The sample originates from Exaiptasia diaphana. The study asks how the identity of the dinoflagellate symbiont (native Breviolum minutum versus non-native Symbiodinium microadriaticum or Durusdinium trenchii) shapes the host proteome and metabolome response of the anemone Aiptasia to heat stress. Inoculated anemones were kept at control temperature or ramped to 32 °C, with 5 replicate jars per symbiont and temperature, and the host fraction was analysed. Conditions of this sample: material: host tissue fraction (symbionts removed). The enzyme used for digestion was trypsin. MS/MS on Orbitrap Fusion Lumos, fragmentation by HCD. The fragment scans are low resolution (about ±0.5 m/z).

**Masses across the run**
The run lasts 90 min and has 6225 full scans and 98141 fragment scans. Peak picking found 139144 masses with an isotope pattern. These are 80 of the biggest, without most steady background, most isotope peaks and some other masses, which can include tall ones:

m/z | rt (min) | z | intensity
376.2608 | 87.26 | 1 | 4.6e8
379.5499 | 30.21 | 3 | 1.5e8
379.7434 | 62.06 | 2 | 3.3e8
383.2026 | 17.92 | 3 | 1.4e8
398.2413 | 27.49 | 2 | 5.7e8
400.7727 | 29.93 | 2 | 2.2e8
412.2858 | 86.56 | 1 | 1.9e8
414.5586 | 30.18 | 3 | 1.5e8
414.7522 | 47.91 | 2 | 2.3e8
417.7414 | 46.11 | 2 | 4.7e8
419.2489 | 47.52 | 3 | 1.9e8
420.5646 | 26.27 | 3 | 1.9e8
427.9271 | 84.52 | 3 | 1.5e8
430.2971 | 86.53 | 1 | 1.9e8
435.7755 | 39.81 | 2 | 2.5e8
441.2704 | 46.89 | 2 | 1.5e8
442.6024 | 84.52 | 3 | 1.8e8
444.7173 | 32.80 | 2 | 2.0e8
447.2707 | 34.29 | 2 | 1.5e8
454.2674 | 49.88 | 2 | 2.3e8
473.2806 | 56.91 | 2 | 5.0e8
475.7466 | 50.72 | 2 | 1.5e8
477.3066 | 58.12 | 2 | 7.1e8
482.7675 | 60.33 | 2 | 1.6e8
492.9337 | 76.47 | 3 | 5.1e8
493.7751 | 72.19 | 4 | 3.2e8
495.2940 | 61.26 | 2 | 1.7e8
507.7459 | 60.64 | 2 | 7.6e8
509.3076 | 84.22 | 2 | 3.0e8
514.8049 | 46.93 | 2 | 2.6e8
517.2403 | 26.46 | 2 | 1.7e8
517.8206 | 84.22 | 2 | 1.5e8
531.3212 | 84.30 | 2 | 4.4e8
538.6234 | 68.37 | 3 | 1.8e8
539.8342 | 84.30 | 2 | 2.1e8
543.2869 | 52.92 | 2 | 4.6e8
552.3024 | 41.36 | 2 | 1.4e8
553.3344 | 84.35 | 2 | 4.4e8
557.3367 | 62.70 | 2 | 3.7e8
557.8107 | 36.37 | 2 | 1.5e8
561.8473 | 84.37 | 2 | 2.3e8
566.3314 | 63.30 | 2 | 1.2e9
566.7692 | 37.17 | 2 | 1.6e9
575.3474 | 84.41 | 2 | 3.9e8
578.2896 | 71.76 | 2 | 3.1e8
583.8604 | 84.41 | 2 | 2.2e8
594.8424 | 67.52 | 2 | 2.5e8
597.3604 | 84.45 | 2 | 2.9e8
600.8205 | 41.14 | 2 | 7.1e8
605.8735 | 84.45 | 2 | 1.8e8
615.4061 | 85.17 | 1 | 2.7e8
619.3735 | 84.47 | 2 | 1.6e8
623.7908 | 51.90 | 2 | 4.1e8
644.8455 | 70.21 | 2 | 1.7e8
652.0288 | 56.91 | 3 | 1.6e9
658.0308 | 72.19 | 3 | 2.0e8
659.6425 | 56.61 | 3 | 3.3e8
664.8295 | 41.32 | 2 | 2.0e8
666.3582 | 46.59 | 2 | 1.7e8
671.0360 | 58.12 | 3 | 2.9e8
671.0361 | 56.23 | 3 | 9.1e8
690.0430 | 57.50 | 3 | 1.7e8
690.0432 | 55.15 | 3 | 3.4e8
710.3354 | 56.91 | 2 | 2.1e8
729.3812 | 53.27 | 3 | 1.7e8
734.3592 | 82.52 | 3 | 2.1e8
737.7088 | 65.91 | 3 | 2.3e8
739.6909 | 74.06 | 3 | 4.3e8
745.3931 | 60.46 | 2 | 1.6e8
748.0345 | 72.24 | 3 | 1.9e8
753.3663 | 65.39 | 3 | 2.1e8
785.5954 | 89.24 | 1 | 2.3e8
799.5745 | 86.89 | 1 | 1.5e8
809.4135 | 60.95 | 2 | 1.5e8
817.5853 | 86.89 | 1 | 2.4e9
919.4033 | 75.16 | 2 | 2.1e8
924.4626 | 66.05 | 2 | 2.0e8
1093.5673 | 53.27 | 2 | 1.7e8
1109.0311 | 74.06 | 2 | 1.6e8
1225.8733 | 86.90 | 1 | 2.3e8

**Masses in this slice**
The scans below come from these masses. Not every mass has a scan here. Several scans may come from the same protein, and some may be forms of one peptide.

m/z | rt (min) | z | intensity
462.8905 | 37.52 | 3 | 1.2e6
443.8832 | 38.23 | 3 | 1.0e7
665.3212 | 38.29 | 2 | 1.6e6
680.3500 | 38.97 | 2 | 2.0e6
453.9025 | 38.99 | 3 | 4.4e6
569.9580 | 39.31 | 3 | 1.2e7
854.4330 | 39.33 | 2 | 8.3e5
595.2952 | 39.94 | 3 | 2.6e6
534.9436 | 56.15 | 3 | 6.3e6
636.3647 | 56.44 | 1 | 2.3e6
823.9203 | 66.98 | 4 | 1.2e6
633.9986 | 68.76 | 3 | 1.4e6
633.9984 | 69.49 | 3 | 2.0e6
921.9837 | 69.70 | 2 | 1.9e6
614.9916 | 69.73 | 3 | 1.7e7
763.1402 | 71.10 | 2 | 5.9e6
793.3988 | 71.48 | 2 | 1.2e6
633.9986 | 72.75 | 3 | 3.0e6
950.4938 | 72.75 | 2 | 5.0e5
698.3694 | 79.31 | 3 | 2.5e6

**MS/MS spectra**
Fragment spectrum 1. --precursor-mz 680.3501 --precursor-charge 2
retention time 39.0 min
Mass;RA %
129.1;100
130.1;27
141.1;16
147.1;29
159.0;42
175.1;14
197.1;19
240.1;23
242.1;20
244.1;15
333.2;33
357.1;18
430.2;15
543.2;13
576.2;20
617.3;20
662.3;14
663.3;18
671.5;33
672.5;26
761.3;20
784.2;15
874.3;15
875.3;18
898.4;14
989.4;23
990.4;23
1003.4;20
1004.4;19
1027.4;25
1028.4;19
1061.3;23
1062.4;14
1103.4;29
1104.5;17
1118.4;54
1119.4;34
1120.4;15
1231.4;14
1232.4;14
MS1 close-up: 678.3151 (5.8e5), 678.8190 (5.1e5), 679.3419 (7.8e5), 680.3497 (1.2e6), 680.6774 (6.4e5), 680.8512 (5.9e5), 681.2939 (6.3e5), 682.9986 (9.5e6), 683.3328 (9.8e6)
Matches:
#1 QDEIVSAWGNLK	95%
What each peak is: y1-H2O 129.1 | y1 147.1 | Imm-W 159.0 | y2-H2O 242.1 | b2 244.1 | y3-NH3 357.1 | y5 617.3 | prec-H2O++ 671.5 | y8 874.3 | y11 1231.4

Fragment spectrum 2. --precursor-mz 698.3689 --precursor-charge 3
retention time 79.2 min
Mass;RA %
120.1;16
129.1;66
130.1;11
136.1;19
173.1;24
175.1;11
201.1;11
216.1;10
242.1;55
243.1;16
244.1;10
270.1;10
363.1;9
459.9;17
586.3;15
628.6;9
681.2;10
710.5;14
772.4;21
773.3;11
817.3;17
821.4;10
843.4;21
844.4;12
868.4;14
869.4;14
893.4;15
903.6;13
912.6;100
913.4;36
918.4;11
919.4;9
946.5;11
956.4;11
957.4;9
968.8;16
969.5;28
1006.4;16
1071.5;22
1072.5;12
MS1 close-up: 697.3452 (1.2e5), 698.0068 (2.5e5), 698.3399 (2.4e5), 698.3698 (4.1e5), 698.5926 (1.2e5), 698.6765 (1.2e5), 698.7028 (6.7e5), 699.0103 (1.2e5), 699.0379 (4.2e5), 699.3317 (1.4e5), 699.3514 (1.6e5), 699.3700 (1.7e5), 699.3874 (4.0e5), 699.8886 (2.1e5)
Matches:
#1 [Carbamidomethyl]-VLSSDDYGKDLASVNALLR	85%
#2 anything else	15%
What each peak is: a1 129.1 | Imm-Y 136.1 | y1 175.1 | y3++ 201.1 | a2 242.1 | b2 270.1 | y5 586.3 | y13++ 710.5 | y7 772.4 | y7 M+1 773.3 | y8 843.4 | y8 M+1 844.4 | y16++ 869.4 | b17++ or y17-H2O++ 903.6 | y17++ 912.6 | y9 956.4 | y18++ 968.8 | y10 1071.5 | y10 M+1 1072.5

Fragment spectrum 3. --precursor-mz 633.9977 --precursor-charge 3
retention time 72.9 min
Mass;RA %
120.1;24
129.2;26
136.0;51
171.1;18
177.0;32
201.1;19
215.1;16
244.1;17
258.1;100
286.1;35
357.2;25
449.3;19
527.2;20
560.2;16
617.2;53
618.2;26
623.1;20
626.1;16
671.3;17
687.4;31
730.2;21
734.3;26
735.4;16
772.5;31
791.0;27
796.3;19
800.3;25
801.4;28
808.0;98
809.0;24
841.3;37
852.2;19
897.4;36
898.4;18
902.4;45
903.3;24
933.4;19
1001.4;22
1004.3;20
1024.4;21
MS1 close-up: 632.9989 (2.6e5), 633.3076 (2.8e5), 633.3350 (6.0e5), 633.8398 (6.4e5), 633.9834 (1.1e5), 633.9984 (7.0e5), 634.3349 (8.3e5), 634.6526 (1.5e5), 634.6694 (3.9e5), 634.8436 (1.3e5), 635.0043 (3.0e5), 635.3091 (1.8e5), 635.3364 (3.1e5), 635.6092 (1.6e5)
Matches:
#1 [Carbamidomethyl]-DLAAVEDKVTALGQEAGR	40%
#2 D[Carbamidomethyl]LAAVEDKVTALGQEAGR	30%
#3 anything else	30%
The doubt is over which residue is modified.
What each peak is (top candidate): y2-NH3 215.1 | a2 258.1 | b2 286.1 | b3 357.2 | b5 527.2 | y5 560.2 | y6 617.2 | y6 M+1 618.2 | y12++ 623.1 | b13++ 671.3 | y13++ 687.4 | y7 730.2 | y15++ 772.5 | y8 801.4 | y16++ 808.0 | y9 902.4 | y9 M+1 903.3 | y10 1001.4

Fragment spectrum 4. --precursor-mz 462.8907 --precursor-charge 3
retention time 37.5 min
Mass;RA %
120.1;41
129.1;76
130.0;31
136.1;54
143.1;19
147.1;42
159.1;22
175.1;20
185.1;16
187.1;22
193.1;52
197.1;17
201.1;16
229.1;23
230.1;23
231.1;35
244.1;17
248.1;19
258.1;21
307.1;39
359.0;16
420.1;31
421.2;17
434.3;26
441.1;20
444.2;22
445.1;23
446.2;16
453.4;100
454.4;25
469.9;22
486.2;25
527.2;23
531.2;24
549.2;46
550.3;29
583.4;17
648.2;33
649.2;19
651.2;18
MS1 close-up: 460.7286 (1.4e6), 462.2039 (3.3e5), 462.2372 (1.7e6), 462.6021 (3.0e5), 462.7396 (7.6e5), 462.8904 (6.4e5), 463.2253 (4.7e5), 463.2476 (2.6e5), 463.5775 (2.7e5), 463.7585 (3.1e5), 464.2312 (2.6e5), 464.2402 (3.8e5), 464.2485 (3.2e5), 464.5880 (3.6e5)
Matches:
#1 GYIDASED[Carbamidomethyl]GFKK	55%
#2 GYIDASE[Carbamidomethyl]DGFKK	5%
#3 GYIDASEDGFK[Carbamidomethyl]K	5%
#4 anything else	35%
The doubt is over which residue is modified.
What each peak is (top candidate): Imm-F 120.1 | y1-H2O 129.1 | Imm-Y 136.1 | y1 147.1 | a2 193.1 | y7++ 434.3 | y11+++ 444.2 | y8++ 469.9 | y9++ 527.2 | y5 651.2

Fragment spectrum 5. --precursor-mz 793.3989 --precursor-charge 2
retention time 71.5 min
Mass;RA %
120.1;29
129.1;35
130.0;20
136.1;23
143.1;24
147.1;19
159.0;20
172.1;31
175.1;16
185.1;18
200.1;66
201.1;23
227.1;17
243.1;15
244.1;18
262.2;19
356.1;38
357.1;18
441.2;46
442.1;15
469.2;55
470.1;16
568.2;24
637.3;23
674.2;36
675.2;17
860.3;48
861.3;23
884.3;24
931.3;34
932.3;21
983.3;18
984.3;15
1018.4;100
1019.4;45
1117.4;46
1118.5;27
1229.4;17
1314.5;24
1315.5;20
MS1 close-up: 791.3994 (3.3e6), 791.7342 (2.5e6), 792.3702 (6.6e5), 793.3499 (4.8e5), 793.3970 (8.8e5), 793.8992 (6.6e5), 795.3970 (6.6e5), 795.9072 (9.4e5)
Matches:
#1 [Gln->pyro-Glu]-QDEIVSAWGNLKDK	99%
What each peak is: y1-H2O 129.1 | y1 147.1 | Imm-W 159.0 | b2 227.1 | y2-H2O 244.1 | y2 262.2 | b3 356.1 | a4 441.2 | b4 469.2 | b4 M+1 470.1 | b5 568.2 | b6-H2O 637.3 | y6 674.2 | y6 M+1 675.2 | y7 860.3 | y7 M+1 861.3 | a8 884.3 | y8 931.3 | y8 M+1 932.3 | y9 1018.4 | y9 M+1 1019.4 | y10 1117.4 | y10 M+1 1118.5

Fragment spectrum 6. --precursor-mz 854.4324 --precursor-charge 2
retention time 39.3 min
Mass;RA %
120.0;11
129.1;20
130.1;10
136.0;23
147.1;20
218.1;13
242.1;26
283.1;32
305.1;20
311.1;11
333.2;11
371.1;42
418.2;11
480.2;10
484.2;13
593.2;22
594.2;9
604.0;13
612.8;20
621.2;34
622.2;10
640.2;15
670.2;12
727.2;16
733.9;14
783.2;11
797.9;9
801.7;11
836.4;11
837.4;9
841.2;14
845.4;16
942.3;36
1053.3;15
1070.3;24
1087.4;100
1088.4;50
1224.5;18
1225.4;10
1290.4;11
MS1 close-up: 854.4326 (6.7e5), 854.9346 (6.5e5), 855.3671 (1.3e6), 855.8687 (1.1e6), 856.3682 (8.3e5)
Matches:
#1 LQEIHPENAEEISAK	99%
What each peak is: y1-H2O 129.1 | y1 147.1 | y2 218.1 | b2 242.1 | y3 305.1 | b3 371.1 | y4 418.2 | b4 484.2 | a5 593.2 | y11++ 612.8 | b5 621.2 | b5 M+1 622.2 | y13++ 733.9 | y14++ 797.9 | prec-H2O++ 845.4 | y10 1087.4 | y10 M+1 1088.4 | y11 1224.5 | y11 M+1 1225.4 | b11 1290.4

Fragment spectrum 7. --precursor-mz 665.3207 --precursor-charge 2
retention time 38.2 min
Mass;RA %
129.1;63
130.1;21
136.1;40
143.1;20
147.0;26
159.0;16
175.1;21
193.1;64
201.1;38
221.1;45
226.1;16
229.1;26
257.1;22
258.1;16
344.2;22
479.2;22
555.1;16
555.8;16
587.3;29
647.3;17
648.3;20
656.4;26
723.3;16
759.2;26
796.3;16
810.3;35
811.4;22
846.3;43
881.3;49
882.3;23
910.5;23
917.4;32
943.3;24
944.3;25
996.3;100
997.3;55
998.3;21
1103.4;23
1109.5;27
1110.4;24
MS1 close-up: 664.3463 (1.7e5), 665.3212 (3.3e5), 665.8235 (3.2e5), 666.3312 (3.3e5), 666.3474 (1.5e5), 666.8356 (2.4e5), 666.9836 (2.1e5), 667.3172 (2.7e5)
Matches:
#1 GYIDASEDGFKK	99%
What each peak is: y1-H2O 129.1 | Imm-Y 136.1 | y1 147.0 | a2 193.1 | b2 221.1 | y2-H2O 257.1 | y4 479.2 | y10++ 555.1 | prec-H2O++ 656.4 | y6 723.3 | y7 810.3 | y7 M+1 811.4 | y8 881.3 | y8 M+1 882.3 | y9 996.3 | y9 M+1 997.3 | y10 1109.5 | y10 M+1 1110.4

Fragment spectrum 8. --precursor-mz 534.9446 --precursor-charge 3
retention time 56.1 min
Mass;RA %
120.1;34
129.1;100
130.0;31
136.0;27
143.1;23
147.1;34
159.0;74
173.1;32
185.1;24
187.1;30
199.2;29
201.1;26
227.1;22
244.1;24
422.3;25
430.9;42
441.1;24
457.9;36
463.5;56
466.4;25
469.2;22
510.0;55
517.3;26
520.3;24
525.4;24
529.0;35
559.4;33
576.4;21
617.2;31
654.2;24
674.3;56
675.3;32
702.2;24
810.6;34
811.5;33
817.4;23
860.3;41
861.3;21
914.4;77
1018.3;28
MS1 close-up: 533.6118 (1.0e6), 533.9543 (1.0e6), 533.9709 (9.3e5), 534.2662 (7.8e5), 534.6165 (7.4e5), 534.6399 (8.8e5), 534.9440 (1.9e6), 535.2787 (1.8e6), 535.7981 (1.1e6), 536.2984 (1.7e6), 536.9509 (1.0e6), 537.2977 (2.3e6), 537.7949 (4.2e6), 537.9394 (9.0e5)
Compared with scan 5, the neutral mass is about 17.03 Da heavier. The peaks in common include scan 5's y1, y6, y7 and y9.
Matches:
#1 QDEIVSAWGNLKDK	99%
What each peak is: y1-H2O 129.1 | y1 147.1 | Imm-W 159.0 | b3++ 187.1 | b2 or y2-H2O 244.1 | y7++ 430.9 | y8++ 466.4 | y9++ 510.0 | prec-H2O+++ 529.0 | y10++ 559.4 | y5 617.2 | b6-H2O 654.2 | y6 674.3 | y6 M+1 675.3 | y7 860.3 | y7 M+1 861.3 | y9 1018.3

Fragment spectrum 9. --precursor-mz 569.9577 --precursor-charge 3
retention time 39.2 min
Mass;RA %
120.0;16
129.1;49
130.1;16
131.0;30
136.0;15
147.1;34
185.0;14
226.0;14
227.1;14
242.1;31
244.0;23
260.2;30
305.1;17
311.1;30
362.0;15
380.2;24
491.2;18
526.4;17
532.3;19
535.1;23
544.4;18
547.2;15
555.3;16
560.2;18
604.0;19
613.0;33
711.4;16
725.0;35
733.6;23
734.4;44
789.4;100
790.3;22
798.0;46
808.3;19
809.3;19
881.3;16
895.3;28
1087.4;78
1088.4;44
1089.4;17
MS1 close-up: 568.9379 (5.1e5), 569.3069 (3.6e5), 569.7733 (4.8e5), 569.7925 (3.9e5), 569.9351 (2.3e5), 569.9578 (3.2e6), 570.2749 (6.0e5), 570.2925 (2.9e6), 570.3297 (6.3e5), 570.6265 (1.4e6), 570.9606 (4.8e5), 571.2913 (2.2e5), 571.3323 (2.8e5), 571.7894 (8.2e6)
The same neutral mass as scan 6, in a different charge state and at about the same time. The peaks in common include scan 6's b2, y1, y3, y10, y11++ and y14++.
Matches:
#1 LQEIHPENAEEISAK	99%
What each peak is: y1-H2O 129.1 | y1 147.1 | b2 242.1 | y3 305.1 | b5++ 311.1 | y14+++ 532.3 | y10++ 544.4 | y5 547.2 | y11-H2O++ 604.0 | y11++ 613.0 | y13-H2O++ 725.0 | y14++ 798.0 | y10 1087.4 | y10 M+1 1088.4

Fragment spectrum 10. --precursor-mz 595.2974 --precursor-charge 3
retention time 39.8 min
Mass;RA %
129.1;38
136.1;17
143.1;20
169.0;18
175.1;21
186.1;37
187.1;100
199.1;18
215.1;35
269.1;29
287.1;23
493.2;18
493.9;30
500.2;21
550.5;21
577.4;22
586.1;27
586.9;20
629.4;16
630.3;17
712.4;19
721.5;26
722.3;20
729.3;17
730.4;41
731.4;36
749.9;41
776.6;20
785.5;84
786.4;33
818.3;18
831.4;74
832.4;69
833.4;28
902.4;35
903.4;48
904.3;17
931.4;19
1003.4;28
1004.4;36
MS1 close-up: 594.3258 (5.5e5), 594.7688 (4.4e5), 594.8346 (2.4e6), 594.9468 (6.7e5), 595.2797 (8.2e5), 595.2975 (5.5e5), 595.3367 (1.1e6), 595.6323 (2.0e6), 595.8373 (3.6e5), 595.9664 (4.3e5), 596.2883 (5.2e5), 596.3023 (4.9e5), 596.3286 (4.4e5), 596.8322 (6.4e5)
Matches:
#1 DVAGAEALLEHHQEHK	90%
What each peak is: y1-H2O 129.1 | a2 187.1 | b2 215.1 | y9++ 586.1 | y12-H2O++ 712.4 | y12++ 721.5 | y13++ 749.9 | y14-H2O++ 776.6 | y14++ 785.5

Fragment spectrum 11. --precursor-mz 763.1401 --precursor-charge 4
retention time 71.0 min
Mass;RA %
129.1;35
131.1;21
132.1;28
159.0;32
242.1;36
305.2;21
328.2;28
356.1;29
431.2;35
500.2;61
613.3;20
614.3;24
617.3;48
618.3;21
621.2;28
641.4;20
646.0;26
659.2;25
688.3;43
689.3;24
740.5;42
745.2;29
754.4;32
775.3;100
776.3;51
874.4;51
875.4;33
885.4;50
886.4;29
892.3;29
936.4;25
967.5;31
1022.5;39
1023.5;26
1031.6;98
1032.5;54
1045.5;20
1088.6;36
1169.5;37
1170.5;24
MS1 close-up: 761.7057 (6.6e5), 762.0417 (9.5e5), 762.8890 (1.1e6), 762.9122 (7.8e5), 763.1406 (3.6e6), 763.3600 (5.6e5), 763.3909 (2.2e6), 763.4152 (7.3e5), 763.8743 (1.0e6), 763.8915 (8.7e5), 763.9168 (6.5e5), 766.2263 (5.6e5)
Matches:
#1 LQEIHPENAEEISAKQDEIVSAWGNLK picked at isotope +1	90%
What each peak is: Imm-W 159.0 | b2 or y2-H2O 242.1 | y3-H2O 356.1 | y4 431.2 | y5 617.3 | y5 M+1 618.3 | b5 621.2 | b11++ 646.0 | y6 688.3 | y6 M+1 689.3 | y7 775.3 | y7 M+1 776.3 | y8 874.4 | y8 M+1 875.4 | b24+++ 892.3 | y25+++ or y17-NH3++ 936.4 | b18-H2O++ 1022.5 | b18++ 1031.6

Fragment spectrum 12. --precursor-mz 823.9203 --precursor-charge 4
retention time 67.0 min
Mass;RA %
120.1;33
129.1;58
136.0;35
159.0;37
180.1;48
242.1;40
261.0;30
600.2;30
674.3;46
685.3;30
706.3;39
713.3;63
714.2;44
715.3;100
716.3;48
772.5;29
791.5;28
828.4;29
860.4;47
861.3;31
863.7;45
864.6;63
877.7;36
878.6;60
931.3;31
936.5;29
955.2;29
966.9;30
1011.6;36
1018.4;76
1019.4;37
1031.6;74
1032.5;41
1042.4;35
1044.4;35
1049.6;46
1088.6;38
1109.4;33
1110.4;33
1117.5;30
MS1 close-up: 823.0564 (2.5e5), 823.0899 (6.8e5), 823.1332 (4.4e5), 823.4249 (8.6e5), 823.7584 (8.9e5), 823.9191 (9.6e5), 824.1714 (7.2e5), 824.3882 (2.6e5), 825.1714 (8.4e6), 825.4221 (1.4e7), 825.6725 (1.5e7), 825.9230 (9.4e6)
Matches:
#1 LQEIHPENAEEISAKQDEIVSAWGNLKDK picked at isotope +1	90%
What each peak is: y1-H2O 129.1 | Imm-W 159.0 | b2 242.1 | y6 674.3 | b14-H2O++ 772.5 | y7 860.4 | y7 M+1 861.3 | y8 931.3 | y17-NH3++ or y17-H2O++ 936.5 | b17++ 966.9 | y9 1018.4 | y9 M+1 1019.4 | b18++ 1031.6 | y10 1117.5

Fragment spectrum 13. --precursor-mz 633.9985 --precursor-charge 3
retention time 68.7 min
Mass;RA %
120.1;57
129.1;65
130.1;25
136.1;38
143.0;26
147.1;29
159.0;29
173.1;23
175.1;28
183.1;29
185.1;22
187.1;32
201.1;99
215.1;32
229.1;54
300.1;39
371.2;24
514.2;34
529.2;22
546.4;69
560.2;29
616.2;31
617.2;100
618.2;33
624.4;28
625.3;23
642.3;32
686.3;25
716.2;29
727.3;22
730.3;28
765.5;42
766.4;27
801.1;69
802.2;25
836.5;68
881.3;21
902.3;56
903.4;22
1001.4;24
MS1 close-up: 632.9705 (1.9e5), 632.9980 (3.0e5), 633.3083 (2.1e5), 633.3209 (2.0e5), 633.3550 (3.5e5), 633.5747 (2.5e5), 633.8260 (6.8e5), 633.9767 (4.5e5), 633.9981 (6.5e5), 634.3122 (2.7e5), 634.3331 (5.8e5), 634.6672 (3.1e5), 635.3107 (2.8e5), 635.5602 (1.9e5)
Matches:
#1 DLAAVE[Carbamidomethyl]DKVTALGQEAGR	35%
#2 DLAAVED[Carbamidomethyl]KVTALGQEAGR	35%
#3 DLAAVEDK[Carbamidomethyl]VTALGQEAGR	5%
#4 anything else	25%
The doubt is over which residue is modified.
What each peak is (top candidate): y1 175.1 | a2 201.1 | y2-NH3 215.1 | b2 229.1 | b3 300.1 | b4 371.2 | y5 560.2 | y6 617.2 | y6 M+1 618.2 | b12++ 642.3 | y13++ 716.2 | y7 730.3 | y14++ 765.5 | y15++ 801.1 | y16++ 836.5 | b8-H2O 881.3 | y9 902.3 | y9 M+1 903.4 | y10 1001.4

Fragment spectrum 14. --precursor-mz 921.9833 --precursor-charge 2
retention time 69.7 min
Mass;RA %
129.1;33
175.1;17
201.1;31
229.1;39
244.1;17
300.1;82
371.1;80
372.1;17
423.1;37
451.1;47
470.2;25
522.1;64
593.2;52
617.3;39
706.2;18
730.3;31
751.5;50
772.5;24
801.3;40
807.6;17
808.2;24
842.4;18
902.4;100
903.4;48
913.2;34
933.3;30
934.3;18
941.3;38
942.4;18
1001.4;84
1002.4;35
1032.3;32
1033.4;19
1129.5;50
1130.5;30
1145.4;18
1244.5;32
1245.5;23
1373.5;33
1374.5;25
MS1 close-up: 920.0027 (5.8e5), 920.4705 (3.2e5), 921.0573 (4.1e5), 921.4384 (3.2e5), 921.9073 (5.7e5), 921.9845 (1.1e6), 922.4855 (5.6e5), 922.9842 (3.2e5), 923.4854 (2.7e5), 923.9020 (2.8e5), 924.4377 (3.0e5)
Matches:
#1 DLAAVEDKVTALGQEAGR	99%
What each peak is: y1 175.1 | a2 201.1 | b2 229.1 | b3 300.1 | b4 371.1 | b4 M+1 372.1 | b5 470.2 | y6 617.3 | b14++ 706.2 | y7 730.3 | y15++ 772.5 | y8 801.3 | y16++ 808.2 | b8 842.4 | y9 902.4 | y9 M+1 903.4 | prec-H2O++ 913.2 | b9 941.3 | b9 M+1 942.4 | y10 1001.4 | y10 M+1 1002.4 | y11 1129.5 | y11 M+1 1130.5 | y12 1244.5 | y12 M+1 1245.5 | y13 1373.5 | y13 M+1 1374.5

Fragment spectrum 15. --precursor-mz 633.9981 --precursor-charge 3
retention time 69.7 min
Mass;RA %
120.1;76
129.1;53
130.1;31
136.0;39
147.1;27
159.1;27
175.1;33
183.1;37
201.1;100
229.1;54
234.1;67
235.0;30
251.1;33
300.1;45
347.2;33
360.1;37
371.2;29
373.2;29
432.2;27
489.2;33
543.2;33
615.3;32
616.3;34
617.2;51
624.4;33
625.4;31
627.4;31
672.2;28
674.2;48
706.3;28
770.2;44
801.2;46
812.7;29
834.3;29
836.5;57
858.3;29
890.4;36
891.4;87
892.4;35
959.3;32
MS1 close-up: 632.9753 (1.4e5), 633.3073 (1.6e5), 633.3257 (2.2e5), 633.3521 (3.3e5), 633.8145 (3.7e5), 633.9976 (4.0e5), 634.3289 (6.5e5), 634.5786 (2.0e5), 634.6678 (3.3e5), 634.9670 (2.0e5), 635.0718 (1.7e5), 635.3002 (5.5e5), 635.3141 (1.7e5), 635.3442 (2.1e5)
Matches:
#1 DLAAVEDKVTALGQE[Carbamidomethyl]AGR	40%
#2 anything else	60%
What each peak is: y1 175.1 | a2 201.1 | b2 229.1 | b3 300.1 | b4 371.2 | y4 489.2 | y5 617.2 | y6 674.2 | b14++ 706.3 | y15++ 801.2 | y16++ 836.5 | y8 858.3 | y9 959.3

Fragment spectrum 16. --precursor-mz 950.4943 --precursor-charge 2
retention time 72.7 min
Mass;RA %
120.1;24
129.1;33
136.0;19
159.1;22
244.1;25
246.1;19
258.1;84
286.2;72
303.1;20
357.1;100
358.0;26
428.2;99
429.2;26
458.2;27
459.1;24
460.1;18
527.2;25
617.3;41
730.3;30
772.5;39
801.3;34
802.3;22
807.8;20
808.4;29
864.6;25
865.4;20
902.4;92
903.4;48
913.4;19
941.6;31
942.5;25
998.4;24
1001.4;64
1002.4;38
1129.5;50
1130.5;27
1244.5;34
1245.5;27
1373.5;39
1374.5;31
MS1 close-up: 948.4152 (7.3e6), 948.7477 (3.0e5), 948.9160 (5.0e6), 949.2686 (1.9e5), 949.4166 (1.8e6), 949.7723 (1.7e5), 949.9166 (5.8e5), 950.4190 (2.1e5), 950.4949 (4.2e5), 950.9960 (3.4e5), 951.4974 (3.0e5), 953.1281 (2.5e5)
Relative to scan 14, the neutral mass is about 57.02 Da heavier. The peaks in common include that scan's y8, y9, y10, y11, y12, y13, y15++ and y16++. Moved by the same mass: that scan's b2 to 286.2, b3 to 357.1, b4 to 428.2, b5 to 527.2, b9 to 998.4.
Matches:
#1 [Carbamidomethyl]-DLAAVEDKVTALGQEAGR	50%
#2 D[Carbamidomethyl]LAAVEDKVTALGQEAGR	40%
The doubt is over which residue is modified.
What each peak is (top candidate): a2 258.1 | b2 286.2 | y3 303.1 | b3 357.1 | b3 M+1 358.0 | b4 428.2 | b4 M+1 429.2 | b5 527.2 | y6 617.3 | y7 730.3 | y15++ 772.5 | y8 801.3 | y8 M+1 802.3 | y16++ 808.4 | y17++ 864.6 | y9 902.4 | y9 M+1 903.4 | prec-H2O++ 941.6 | b9 998.4 | y10 1001.4 | y10 M+1 1002.4 | y11 1129.5 | y11 M+1 1130.5 | y12 1244.5 | y12 M+1 1245.5 | y13 1373.5 | y13 M+1 1374.5

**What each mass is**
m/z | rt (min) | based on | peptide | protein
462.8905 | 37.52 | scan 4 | GYIDASED[Carbamidomethyl]GFKK (uncertain) | Spectrin alpha chain (A0A913XIN2), if the peptide is right
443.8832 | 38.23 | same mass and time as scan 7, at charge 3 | GYIDASEDGFKK | Spectrin alpha chain (A0A913XIN2)
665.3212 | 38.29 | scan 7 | GYIDASEDGFKK | Spectrin alpha chain (A0A913XIN2)
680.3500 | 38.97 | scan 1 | QDEIVSAWGNLK | Spectrin alpha chain (A0A913XIN2)
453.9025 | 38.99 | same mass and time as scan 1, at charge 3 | QDEIVSAWGNLK | Spectrin alpha chain (A0A913XIN2)
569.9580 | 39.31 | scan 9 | LQEIHPENAEEISAK | Spectrin alpha chain (A0A913XIN2)
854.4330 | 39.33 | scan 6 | LQEIHPENAEEISAK | Spectrin alpha chain (A0A913XIN2)
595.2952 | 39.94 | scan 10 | DVAGAEALLEHHQEHK | Spectrin alpha chain (A0A913XIN2)
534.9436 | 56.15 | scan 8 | QDEIVSAWGNLKDK | Spectrin alpha chain (A0A913XIN2)
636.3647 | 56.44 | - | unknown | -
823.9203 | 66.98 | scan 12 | LQEIHPENAEEISAKQDEIVSAWGNLKDK picked at isotope +1 | Spectrin alpha chain (A0A913XIN2)
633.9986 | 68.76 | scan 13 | DLAAVE[Carbamidomethyl]DKVTALGQEAGR (only a guess) | Spectrin alpha chain (A0A913XIN2), if the peptide is right
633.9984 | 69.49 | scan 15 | DLAAVEDKVTALGQE[Carbamidomethyl]AGR (only a guess) | Spectrin alpha chain (A0A913XIN2), if the peptide is right
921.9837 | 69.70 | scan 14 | DLAAVEDKVTALGQEAGR | Spectrin alpha chain (A0A913XIN2)
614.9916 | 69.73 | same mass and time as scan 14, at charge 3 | DLAAVEDKVTALGQEAGR | Spectrin alpha chain (A0A913XIN2)
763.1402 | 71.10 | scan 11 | LQEIHPENAEEISAKQDEIVSAWGNLK picked at isotope +1 | Spectrin alpha chain (A0A913XIN2)
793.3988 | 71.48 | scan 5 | [Gln->pyro-Glu]-QDEIVSAWGNLKDK | Spectrin alpha chain (A0A913XIN2)
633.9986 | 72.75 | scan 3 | [Carbamidomethyl]-DLAAVEDKVTALGQEAGR (only a guess) | Spectrin alpha chain (A0A913XIN2), if the peptide is right
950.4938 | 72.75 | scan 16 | [Carbamidomethyl]-DLAAVEDKVTALGQEAGR (site uncertain) | Spectrin alpha chain (A0A913XIN2)
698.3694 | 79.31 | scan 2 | [Carbamidomethyl]-VLSSDDYGKDLASVNALLR | Spectrin alpha chain (A0A913XIN2)

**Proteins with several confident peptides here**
- Scans 1, 2, 5, 6, 7, 8, 9, 10, 11, 12, 14 and 16: 9 peptides of Spectrin alpha chain (A0A913XIN2). These scans cover residues 281-299, 307-353 and 396-423 of its 2413 residues. Scans 3, 4, 13 and 15 may belong here too.